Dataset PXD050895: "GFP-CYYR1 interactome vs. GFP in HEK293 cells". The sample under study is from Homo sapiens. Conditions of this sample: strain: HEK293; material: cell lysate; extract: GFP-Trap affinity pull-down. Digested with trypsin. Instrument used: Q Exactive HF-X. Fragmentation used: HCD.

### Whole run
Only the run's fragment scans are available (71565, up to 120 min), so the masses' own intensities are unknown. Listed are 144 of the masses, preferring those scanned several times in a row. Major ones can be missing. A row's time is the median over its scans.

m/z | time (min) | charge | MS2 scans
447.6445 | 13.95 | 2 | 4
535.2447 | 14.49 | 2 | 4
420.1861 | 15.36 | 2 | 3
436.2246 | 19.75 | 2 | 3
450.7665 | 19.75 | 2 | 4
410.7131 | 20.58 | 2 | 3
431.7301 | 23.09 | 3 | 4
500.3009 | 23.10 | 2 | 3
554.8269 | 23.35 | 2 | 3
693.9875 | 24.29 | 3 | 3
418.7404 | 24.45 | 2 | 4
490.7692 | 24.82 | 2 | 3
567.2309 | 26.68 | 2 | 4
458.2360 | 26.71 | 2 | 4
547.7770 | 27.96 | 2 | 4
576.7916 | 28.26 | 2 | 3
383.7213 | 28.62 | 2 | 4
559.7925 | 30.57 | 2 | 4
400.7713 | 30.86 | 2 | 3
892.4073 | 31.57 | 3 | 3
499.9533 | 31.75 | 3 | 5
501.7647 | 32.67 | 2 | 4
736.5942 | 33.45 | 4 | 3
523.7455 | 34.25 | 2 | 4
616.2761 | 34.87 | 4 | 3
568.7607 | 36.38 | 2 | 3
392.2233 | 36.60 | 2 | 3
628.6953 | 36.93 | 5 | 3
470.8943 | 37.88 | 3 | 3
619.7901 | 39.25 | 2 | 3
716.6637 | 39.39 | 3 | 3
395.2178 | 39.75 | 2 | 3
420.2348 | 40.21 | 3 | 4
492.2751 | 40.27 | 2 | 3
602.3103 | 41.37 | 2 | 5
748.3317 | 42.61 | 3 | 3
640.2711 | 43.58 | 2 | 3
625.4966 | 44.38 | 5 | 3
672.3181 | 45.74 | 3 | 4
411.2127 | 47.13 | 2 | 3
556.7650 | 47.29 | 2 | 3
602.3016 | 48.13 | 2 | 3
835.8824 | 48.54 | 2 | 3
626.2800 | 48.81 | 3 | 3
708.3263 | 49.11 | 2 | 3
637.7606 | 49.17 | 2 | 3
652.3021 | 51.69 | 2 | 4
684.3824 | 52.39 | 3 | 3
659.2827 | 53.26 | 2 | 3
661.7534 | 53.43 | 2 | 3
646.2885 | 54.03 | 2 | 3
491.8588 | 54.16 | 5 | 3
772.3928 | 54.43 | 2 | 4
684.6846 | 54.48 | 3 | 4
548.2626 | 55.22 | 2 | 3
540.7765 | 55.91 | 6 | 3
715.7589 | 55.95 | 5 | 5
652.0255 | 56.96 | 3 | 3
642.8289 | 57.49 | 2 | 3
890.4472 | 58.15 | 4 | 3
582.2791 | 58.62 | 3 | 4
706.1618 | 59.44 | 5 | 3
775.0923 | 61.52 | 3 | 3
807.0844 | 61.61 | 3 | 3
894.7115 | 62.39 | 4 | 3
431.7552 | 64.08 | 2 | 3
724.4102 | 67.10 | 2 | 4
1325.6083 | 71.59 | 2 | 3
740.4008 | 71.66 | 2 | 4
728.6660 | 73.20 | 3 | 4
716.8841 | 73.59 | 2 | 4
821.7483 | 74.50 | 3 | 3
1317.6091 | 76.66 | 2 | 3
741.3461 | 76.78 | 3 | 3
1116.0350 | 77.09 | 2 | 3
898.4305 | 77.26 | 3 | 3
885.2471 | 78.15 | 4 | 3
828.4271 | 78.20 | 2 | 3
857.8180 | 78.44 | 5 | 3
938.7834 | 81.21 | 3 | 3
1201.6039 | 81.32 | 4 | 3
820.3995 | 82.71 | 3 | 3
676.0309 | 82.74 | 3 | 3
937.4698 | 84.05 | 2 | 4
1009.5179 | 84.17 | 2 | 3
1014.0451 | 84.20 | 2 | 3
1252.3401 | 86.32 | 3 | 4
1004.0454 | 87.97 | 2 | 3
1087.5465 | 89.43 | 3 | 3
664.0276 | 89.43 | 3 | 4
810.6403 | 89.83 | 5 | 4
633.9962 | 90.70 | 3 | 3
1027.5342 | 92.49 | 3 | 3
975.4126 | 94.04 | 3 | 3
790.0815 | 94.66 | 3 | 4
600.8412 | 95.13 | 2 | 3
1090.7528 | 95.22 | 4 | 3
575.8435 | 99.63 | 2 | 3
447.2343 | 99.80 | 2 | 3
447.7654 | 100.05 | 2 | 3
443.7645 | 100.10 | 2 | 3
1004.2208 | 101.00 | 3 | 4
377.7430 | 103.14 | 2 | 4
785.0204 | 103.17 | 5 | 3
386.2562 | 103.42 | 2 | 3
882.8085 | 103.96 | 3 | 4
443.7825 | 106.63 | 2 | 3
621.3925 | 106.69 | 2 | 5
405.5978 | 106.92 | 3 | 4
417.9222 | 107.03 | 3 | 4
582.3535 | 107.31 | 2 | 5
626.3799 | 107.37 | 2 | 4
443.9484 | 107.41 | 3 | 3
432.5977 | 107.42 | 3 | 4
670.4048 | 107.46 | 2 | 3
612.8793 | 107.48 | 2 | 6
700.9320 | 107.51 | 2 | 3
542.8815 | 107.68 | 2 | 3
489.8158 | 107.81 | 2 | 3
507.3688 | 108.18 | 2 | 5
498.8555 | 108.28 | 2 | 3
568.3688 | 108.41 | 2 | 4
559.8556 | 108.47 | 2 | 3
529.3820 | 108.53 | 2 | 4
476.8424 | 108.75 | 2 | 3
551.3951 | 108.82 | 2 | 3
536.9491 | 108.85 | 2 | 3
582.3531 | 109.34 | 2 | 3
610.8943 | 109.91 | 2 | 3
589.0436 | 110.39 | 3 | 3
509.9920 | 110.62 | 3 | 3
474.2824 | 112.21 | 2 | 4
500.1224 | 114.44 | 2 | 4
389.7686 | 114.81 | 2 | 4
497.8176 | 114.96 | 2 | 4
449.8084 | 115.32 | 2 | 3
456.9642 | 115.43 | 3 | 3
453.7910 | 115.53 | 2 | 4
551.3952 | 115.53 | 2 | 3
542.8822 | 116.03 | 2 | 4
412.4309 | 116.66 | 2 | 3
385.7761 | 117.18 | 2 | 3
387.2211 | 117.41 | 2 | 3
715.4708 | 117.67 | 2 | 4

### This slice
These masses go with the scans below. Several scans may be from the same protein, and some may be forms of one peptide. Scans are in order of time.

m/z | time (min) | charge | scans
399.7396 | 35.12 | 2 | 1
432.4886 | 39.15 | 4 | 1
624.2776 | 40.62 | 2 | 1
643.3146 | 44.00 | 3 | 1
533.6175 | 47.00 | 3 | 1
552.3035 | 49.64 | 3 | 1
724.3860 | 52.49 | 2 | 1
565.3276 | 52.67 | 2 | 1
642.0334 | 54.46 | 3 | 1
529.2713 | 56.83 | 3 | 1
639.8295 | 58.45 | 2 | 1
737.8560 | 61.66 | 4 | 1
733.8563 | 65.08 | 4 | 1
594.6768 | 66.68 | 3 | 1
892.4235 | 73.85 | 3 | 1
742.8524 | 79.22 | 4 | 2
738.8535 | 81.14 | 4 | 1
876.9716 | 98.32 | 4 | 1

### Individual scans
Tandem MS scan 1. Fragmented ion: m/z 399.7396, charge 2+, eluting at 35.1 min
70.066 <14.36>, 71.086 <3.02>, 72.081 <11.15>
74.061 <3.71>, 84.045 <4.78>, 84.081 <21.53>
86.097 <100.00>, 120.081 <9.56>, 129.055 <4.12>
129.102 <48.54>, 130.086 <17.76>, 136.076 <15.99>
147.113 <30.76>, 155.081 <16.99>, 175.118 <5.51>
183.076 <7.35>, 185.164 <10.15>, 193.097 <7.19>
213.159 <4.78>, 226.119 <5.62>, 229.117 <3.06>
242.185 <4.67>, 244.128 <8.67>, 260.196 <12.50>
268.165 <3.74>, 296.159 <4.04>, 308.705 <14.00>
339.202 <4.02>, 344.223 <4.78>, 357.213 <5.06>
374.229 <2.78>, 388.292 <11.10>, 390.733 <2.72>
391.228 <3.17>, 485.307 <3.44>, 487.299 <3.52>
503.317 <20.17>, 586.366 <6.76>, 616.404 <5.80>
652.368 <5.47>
Best hit: (pyro)-QALDKLK, almost certain, 99%
Matched peaks:
mz,ion
84.045,a1
84.081,imm(K-NH3)
86.097,imm(L/I)
129.102,y1-H2O
130.086,y1-NH3
147.113,y1
155.081,a2
183.076,b2
229.117,int LD
242.185,y2-H2O
244.128,int DK
260.196,y2
268.165,a3
296.159,b3
308.705,y5++
344.223,y6++
357.213,int LDK
388.292,y3
390.733,precursor-H2O++
391.228,precursor-NH3++
485.307,y4-H2O
503.317,y4
616.404,y5
652.368,b6

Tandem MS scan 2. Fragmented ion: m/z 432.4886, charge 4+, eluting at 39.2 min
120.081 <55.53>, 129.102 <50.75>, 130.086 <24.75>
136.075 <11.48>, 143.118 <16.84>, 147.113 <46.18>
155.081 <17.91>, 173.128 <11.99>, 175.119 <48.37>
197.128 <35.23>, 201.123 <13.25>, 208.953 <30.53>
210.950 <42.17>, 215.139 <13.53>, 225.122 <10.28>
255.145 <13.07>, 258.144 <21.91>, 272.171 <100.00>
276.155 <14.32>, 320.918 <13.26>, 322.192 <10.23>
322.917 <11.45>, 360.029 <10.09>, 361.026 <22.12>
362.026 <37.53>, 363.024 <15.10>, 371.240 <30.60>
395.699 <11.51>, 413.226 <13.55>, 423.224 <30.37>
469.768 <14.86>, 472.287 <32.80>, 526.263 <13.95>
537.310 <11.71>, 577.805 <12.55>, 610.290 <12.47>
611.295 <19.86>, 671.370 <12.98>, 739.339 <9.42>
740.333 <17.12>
Best hit: KGEKDIPGLTDTTVPR, almost certain, 99%
Matched peaks:
mz,ion
175.119,y1
255.145,y2-NH3
272.171,y2
371.240,y3
413.226,b8++
469.768,b9++
472.287,y4
577.805,b11++
671.370,b6

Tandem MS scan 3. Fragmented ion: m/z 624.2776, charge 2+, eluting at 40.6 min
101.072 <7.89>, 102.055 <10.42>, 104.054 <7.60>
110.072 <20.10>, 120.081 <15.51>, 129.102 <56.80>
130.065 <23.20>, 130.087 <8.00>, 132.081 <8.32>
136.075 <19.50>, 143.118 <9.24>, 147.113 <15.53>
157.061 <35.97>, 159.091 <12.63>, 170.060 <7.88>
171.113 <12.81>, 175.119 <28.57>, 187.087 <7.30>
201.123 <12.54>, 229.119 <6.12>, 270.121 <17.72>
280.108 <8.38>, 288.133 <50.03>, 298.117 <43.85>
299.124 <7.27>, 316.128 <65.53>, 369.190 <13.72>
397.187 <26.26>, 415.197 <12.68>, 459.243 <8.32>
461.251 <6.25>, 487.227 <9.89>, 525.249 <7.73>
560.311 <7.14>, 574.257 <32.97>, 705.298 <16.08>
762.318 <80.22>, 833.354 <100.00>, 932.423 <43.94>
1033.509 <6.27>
Best hit: not identified

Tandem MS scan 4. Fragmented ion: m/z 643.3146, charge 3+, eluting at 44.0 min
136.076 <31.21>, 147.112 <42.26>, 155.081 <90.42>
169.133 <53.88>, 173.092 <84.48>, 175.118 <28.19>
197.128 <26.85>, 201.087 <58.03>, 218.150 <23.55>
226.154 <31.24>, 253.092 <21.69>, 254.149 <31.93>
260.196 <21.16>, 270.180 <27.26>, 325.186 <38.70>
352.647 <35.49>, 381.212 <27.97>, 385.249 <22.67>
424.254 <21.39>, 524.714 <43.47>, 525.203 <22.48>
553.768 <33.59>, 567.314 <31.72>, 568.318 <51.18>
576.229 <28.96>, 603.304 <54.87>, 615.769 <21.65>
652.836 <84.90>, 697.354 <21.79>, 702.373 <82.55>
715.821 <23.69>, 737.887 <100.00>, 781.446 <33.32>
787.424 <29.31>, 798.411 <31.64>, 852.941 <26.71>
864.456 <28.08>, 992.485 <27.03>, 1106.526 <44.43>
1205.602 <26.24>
Best hit: HDWHQTGGEVTISVYAK, almost certain, 99%
Matched peaks:
mz,ion
136.076,imm(Y)
147.112,y1
218.150,y2
253.092,b2
352.647,b5++
381.212,y3
524.714,b9++
567.314,y5
576.229,b4
615.769,b11-H2O++
715.821,b13-H2O++
781.446,y7

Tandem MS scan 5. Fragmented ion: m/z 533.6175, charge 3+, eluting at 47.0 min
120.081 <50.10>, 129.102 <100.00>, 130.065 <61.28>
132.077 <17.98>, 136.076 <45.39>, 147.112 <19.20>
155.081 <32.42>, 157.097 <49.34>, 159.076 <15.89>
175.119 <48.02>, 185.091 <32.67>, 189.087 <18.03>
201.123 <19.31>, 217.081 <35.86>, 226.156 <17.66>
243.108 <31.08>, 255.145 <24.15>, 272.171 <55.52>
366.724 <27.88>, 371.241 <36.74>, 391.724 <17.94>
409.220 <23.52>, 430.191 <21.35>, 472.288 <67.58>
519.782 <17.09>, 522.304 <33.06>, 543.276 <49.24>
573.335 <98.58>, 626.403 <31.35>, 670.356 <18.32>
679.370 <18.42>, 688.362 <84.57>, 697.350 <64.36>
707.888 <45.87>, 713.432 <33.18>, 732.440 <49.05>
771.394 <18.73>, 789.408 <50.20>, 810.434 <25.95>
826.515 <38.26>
Compared with scan 2, the neutral mass is about 128.09 Da lighter. Shared peaks include that scan's y1, y2, y3 and y4. Shifted by that mass: scan 2's b6 to 543.276 (b5 here).
Best hit: GEKDIPGLTDTTVPR, almost certain, 99%
Matched peaks:
mz,ion
155.081,int PG
159.076,a2
175.119,y1
189.087,int TD-CO
201.123,int TV
217.081,int TD
255.145,y2-NH3
272.171,y2
371.241,y3
430.191,b4
472.288,y4
519.782,y10-H2O++
543.276,b5
573.335,y5
670.356,y6-H2O
688.362,y6
697.350,b7
771.394,y7-H2O
789.408,y7
810.434,b8

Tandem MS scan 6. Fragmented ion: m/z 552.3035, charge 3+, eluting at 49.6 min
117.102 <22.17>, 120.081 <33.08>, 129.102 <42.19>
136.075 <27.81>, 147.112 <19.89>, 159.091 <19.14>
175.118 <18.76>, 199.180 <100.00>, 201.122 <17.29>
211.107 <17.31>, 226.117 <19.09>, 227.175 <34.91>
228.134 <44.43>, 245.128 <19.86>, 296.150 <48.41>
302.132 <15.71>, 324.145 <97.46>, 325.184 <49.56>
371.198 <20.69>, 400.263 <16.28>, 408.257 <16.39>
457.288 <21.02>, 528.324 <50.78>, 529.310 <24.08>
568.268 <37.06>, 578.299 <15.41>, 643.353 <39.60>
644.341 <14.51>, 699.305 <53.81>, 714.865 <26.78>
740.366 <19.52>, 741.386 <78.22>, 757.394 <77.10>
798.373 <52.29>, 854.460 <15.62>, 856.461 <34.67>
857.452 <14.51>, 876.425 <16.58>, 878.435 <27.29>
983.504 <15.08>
Best hit: LLSSVTAELPEDKPR, almost certain, 99%
Matched peaks:
mz,ion
175.118,y1
199.180,a2
227.175,b2
302.132,int TAE
371.198,y6++
400.263,y3
578.299,y10++
644.341,y5
714.865,y13++
741.386,y6
854.460,y7
983.504,y8
Likely interfering peptide: HWPFMVVNDAGRPK [z=3] - y1 147.112, b2 324.145, y4 457.288, y5 528.324, b4 568.268, y6 643.353, b5 699.305, y7 757.394, b6 798.373, y8 856.461

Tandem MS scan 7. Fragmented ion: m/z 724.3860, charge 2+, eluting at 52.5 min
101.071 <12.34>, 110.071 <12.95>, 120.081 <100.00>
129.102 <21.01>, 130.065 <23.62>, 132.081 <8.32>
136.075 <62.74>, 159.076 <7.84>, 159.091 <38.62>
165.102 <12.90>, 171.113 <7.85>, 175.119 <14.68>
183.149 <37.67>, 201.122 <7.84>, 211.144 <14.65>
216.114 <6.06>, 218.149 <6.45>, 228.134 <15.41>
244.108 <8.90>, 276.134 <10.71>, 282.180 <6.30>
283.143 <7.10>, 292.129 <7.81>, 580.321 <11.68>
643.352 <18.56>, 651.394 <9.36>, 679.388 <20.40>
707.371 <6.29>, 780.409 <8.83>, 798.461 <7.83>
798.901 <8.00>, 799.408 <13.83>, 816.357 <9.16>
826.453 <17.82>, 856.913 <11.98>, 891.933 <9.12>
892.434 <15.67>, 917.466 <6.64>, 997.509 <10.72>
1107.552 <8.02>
Best hit: INLGGSQAAGYLQR, highly likely, 90%
Matched peaks:
mz,ion
101.071,imm(Q)
136.075,imm(Y)
175.119,y1
228.134,b2
707.371,y6
1107.552,y11

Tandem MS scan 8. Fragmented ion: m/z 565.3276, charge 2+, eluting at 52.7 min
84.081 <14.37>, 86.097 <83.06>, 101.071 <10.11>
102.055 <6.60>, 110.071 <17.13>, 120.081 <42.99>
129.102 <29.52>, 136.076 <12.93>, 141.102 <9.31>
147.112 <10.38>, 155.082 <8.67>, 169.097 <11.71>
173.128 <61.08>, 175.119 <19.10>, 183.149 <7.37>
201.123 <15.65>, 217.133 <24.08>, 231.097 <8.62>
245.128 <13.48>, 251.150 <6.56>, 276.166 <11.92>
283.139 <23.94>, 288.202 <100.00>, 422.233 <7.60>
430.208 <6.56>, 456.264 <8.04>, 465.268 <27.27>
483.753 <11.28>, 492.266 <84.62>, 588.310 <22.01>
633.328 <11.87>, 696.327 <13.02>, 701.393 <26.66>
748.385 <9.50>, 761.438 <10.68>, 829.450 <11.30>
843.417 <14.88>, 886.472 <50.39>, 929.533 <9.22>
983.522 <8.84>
Best hit: SIPATLALESK, highly likely, 90%
Matched peaks:
mz,ion
84.081,imm(K-NH3)
86.097,imm(L/I)
102.055,imm(E)
129.102,y1-H2O
147.112,y1
173.128,a2
201.123,b2
456.264,y9-H2O++
465.268,y9++
761.438,y7
929.533,y9
Likely interfering peptide: FPGQLNADLR [z=2] - y1 175.119, b2 245.128, y2 288.202, b4 430.208, y5 588.310, y6 701.393, y7 829.450, y8 886.472, y9 983.522

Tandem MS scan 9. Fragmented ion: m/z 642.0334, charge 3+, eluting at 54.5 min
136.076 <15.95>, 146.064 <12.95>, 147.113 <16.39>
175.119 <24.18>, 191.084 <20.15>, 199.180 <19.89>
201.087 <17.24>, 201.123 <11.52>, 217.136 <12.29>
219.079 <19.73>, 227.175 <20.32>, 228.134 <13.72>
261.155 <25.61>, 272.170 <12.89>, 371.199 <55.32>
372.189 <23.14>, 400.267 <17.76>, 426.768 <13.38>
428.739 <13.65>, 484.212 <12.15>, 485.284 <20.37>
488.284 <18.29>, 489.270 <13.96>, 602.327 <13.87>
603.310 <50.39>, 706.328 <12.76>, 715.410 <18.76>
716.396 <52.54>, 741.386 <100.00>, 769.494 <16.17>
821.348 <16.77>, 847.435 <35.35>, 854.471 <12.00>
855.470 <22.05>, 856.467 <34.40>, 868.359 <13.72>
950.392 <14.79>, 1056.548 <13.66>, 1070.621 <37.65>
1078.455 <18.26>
Against scan 6, the neutral mass is about 269.19 Da heavier. Shared peaks include that scan's y1, y3, y6, y6++ and y7.
Best hit: LRLLSSVTAELPEDKPR, highly likely, 90%
Matched peaks:
mz,ion
175.119,y1
272.170,y2
371.199,y6++
400.267,y3
426.768,b8-H2O++
741.386,y6
769.494,b7
854.471,y7
1070.621,b10

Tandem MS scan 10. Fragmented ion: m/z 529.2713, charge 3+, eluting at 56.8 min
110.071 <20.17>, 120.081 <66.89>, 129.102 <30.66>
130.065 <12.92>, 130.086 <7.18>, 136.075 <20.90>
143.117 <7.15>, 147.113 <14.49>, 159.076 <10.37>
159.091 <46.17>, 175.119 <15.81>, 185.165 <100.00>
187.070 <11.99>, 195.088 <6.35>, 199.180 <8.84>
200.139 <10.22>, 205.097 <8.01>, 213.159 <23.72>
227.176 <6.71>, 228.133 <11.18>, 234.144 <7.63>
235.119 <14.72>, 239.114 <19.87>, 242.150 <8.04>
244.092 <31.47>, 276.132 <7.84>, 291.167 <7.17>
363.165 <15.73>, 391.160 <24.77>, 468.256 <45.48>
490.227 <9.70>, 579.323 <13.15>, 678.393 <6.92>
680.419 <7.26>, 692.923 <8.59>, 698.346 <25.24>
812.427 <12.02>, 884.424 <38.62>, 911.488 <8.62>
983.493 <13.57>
Best hit: LVDAGFVWTEPHSK, almost certain, 99%
Matched peaks:
mz,ion
110.071,imm(H)
120.081,imm(F)
129.102,y1-H2O
130.086,y1-NH3
147.113,y1
159.076,int DA-CO
159.091,imm(W)
185.165,a2
187.070,int DA
205.097,int GF
213.159,b2
234.144,y2
235.119,int PH
244.092,int DAG
276.132,int AGF
391.160,int DAGF
468.256,y4
698.346,y6
884.424,y7
983.493,y8

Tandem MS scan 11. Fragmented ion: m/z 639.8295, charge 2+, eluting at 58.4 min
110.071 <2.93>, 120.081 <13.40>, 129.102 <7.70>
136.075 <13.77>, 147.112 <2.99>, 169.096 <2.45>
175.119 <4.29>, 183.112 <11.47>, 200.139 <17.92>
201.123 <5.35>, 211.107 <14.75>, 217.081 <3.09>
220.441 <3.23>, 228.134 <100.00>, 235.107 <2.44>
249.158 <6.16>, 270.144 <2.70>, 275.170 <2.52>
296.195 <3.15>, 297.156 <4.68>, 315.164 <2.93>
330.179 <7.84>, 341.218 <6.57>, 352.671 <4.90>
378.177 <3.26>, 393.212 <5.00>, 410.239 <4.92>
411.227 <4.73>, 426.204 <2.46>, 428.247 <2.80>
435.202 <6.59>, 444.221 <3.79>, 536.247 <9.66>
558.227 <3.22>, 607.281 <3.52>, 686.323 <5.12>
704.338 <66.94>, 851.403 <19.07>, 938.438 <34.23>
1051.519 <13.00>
Best hit: LNISFPATGCQK, almost certain, 99%
Matched peaks:
mz,ion
120.081,imm(F)
129.102,y1-H2O
147.112,y1
169.096,int PA
183.112,int IS-H2O
200.139,a2
201.123,int IS
211.107,b2-NH3
228.134,b2
235.107,int SF
270.144,int PAT
275.170,y2
297.156,int NIS-H2O
315.164,int NIS
341.218,b3
352.671,y7++
378.177,y3
410.239,b4-H2O
411.227,b4-NH3
426.204,y8++
428.247,b4
435.202,y4
536.247,y5
558.227,int PATGCQ
607.281,y6
686.323,y7-H2O
704.338,y7
851.403,y8
938.438,y9
1051.519,y10

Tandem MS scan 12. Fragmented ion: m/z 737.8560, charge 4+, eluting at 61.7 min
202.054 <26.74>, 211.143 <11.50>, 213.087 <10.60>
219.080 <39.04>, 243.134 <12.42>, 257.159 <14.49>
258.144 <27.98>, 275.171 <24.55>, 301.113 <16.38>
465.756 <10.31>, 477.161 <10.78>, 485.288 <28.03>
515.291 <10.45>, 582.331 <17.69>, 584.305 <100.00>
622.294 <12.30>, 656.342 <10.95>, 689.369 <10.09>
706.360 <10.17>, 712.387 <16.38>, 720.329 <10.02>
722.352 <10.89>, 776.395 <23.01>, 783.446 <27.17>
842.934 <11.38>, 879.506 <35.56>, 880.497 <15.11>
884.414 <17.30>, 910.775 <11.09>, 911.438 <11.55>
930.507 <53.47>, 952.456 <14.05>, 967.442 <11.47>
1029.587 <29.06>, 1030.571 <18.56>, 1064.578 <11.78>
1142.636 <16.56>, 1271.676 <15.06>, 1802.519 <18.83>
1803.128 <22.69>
Best hit: AM(ox)EEMNGKDLEGENIEIVFAKPPDQK, highly likely, 90%
Matched peaks:
mz,ion
213.087,int PD
219.080,b2
243.134,int LE
257.159,y2-H2O
258.144,y2-NH3
275.171,y2
301.113,int GEN
465.756,y8++
477.161,b4
515.291,y9++
584.305,y5
712.387,y6
783.446,y7
842.934,y15++
910.775,y24+++
930.507,y8
1029.587,y9
1142.636,y10
1271.676,y11

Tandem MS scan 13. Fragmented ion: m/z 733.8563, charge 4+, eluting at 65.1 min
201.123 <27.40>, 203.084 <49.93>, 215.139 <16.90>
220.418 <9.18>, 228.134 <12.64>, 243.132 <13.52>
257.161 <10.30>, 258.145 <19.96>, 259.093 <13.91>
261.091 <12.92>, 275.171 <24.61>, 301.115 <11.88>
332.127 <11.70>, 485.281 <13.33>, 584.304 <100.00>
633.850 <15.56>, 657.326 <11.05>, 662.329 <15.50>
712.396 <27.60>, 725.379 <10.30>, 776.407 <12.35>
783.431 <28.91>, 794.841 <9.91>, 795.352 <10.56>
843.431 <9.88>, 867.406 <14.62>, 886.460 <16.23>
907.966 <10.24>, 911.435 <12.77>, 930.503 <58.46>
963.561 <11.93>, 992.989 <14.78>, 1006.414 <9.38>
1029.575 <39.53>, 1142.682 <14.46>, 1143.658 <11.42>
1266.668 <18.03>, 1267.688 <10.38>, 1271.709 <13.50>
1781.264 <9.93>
Compared with scan 12, this peptide measures about 16.00 Da lighter. Shared peaks include scan 12's y2, y5, y6, y7, y8 and y9. Shifted by that mass: that scan's b2 to 203.084.
Best hit: AMEEMNGKDLEGENIEIVFAKPPDQK, highly likely, 90%
Matched peaks:
mz,ion
203.084,b2
215.139,int LE-CO
228.134,int NI
243.132,int LE
257.161,y2-H2O
258.145,y2-NH3
259.093,int EE
261.091,int ME
275.171,y2
301.115,int GEN
332.127,b3
584.304,y5
712.396,y6
783.431,y7
930.503,y8
1029.575,y9
1271.709,y11

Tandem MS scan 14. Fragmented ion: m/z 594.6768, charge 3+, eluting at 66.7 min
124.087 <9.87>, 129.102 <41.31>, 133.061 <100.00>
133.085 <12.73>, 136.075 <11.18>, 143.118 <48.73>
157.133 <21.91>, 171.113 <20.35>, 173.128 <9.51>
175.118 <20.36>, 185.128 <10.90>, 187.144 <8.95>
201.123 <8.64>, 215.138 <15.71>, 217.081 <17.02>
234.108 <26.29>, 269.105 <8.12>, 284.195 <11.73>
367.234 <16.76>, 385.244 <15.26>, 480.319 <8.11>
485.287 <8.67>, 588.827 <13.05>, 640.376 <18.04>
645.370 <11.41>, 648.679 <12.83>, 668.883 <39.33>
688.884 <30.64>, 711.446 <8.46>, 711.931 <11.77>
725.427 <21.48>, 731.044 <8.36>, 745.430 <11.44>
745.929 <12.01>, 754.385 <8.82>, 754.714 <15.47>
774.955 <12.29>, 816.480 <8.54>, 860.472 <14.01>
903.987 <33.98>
Best hit: GILTLKYPIEHGIITN, highly likely, 90%
Matched peaks:
mz,ion
133.061,y1
136.075,imm(Y)
143.118,a2
171.113,b2
217.081,y2-NH3
234.108,y2
284.195,b3
367.234,b4-H2O
385.244,b4
480.319,b5-H2O
774.955,b14++
816.480,b15-H2O++

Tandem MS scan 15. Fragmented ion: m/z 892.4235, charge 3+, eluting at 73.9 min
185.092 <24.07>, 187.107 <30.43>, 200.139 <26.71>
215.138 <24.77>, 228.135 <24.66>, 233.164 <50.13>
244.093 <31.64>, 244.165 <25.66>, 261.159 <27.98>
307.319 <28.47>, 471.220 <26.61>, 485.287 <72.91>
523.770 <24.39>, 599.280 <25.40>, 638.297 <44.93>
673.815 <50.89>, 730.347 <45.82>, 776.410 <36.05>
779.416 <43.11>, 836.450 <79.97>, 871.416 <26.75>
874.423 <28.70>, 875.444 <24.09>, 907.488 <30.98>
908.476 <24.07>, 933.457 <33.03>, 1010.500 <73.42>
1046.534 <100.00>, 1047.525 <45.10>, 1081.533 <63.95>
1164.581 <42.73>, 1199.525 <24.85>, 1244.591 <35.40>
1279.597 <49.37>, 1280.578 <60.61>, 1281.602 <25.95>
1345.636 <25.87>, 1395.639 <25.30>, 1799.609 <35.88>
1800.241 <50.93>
Best hit: ADVNAQSSTGNTALTYACAGGYVDVVK, highly likely, 90%
Matched peaks:
mz,ion
471.220,b5
599.280,b6
779.416,y7
836.450,y8
907.488,y9
1010.500,y10
1081.533,y11
1199.525,b13-H2O
1244.591,y12
1345.636,y13

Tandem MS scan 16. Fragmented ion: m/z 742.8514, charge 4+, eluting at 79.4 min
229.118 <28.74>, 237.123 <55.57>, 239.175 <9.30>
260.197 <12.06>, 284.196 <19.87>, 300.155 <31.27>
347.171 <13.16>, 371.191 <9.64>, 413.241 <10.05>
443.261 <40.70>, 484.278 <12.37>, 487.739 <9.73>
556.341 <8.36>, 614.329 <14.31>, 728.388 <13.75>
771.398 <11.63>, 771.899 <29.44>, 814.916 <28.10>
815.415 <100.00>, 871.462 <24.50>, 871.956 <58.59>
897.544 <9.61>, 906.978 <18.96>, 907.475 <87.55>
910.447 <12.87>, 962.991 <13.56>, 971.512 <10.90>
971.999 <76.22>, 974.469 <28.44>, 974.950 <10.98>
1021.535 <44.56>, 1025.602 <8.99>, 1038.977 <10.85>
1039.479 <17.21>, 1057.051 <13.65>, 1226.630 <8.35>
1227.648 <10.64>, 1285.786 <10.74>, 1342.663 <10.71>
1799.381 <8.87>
Best hit: TYQGLESLEEVCVYHSGVPIFHEGM(ox)K, about even, 60%
Matched peaks:
mz,ion
237.123,a2
487.739,y8++
974.469,y8
1038.977,y18++
1039.479,y18++ M+1

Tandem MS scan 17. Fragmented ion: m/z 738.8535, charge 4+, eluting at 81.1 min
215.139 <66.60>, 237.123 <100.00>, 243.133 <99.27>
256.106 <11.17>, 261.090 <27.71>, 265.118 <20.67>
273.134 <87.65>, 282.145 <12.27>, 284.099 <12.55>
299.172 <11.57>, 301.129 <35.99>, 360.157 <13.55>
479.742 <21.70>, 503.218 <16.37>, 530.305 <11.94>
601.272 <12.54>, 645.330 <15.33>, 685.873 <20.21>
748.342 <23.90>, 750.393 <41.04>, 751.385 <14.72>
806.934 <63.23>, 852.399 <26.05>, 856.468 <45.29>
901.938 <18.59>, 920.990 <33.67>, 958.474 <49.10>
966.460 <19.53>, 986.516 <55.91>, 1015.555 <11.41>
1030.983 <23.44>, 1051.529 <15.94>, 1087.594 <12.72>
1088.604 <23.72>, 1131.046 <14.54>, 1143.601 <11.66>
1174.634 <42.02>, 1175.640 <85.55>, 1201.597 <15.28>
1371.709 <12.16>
Best hit: TYQGLESLEEVCVYHSGVPIFHEGMK, highly likely, 90%
Matched peaks:
mz,ion
237.123,a2
265.118,b2
299.172,int QGL
479.742,y8++
601.272,y5
748.342,y6
852.399,y15++
901.938,y16++
958.474,y8
966.460,y17++
1030.983,y18++
1131.046,y20++
1201.597,y11
Likely interfering peptide: LEMEVLENLQELKDLNQR [z=3] - b2 243.133, b4 503.218, y4 530.305, y5 645.330, y8 1015.555, y9 1143.601

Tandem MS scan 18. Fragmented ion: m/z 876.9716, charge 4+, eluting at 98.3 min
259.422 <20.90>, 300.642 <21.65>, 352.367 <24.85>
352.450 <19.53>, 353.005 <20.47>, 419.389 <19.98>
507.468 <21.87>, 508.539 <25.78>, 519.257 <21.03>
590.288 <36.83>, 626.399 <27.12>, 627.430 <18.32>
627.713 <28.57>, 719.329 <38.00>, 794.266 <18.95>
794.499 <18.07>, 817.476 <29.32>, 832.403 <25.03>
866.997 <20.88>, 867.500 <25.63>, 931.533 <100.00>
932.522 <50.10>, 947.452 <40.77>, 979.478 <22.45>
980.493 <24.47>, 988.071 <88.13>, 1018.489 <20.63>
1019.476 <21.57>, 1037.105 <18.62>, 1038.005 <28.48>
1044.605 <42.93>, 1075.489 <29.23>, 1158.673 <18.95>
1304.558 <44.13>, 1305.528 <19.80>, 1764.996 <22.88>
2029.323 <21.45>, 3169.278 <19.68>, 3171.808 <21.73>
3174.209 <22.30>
Best hit: KGFTPLILAATAGHVGVVEILLDNGADIEAQSER, highly likely, 90%
Matched peaks:
mz,ion
519.257,y4
590.288,y5
719.329,y6
817.476,b17++
832.403,y7
866.997,b18++
867.500,b18++ M+1
931.533,b19++
947.452,y8
988.071,b20++
1018.489,y9
1044.605,b21++
1075.489,y10
1158.673,b23++
1304.558,y12

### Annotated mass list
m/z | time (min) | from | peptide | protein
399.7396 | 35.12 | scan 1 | (pyro)-QALDKLK | CHORDC1
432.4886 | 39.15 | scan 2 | KGEKDIPGLTDTTVPR | RPS6
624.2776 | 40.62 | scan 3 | unknown | -
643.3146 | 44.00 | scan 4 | HDWHQTGGEVTISVYAK | CHORDC1
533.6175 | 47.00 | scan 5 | GEKDIPGLTDTTVPR | RPS6
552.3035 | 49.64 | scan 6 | LLSSVTAELPEDKPR | QTRT2
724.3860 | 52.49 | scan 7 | INLGGSQAAGYLQR | ACTR5
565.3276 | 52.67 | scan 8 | SIPATLALESK | STXBP4
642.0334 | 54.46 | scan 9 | LRLLSSVTAELPEDKPR | QTRT2
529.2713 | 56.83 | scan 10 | LVDAGFVWTEPHSK | NMD3
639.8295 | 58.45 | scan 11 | LNISFPATGCQK | RPS6
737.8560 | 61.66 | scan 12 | AM(ox)EEMNGKDLEGENIEIVFAKPPDQK | SYNCRIP
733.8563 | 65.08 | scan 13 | AMEEMNGKDLEGENIEIVFAKPPDQK | SYNCRIP
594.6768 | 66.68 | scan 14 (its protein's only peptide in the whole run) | GILTLKYPIEHGIITN | ACTA1 (or a close relative) (rests on one peptide)
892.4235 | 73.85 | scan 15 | ADVNAQSSTGNTALTYACAGGYVDVVK | ANKRD17
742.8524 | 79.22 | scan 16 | TYQGLESLEEVCVYHSGVPIFHEGM(ox)K (uncertain) | CHORDC1, if the peptide is right
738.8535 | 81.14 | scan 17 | TYQGLESLEEVCVYHSGVPIFHEGMK | CHORDC1
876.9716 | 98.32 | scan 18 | KGFTPLILAATAGHVGVVEILLDNGADIEAQSER | ANKRD17

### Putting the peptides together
- Scans 1, 4 and 17: 3 peptides of Cysteine and histidine-rich domain-containing protein 1 (CHORDC1, Q9UHD1). These scans cover residues 128-134, 165-190 and 232-248 of its 332 residues. Scan 16 may belong here too.
- Scans 2, 5 and 11: 3 peptides of Small ribosomal subunit protein eS6 (RPS6, P62753). These scans cover residues 3-14 and 116-131 of its 249 residues.
- Scans 6 and 9: 2 peptides of Queuine tRNA-ribosyltransferase accessory subunit 2 (QTRT2, Q9H974). These scans cover residues 233-249 of its 415 residues.
- Scans 15 and 18: 2 peptides of Ankyrin repeat domain-containing protein 17 (ANKRD17, O75179). These scans cover residues 325-351 and 1115-1148 of its 2603 residues.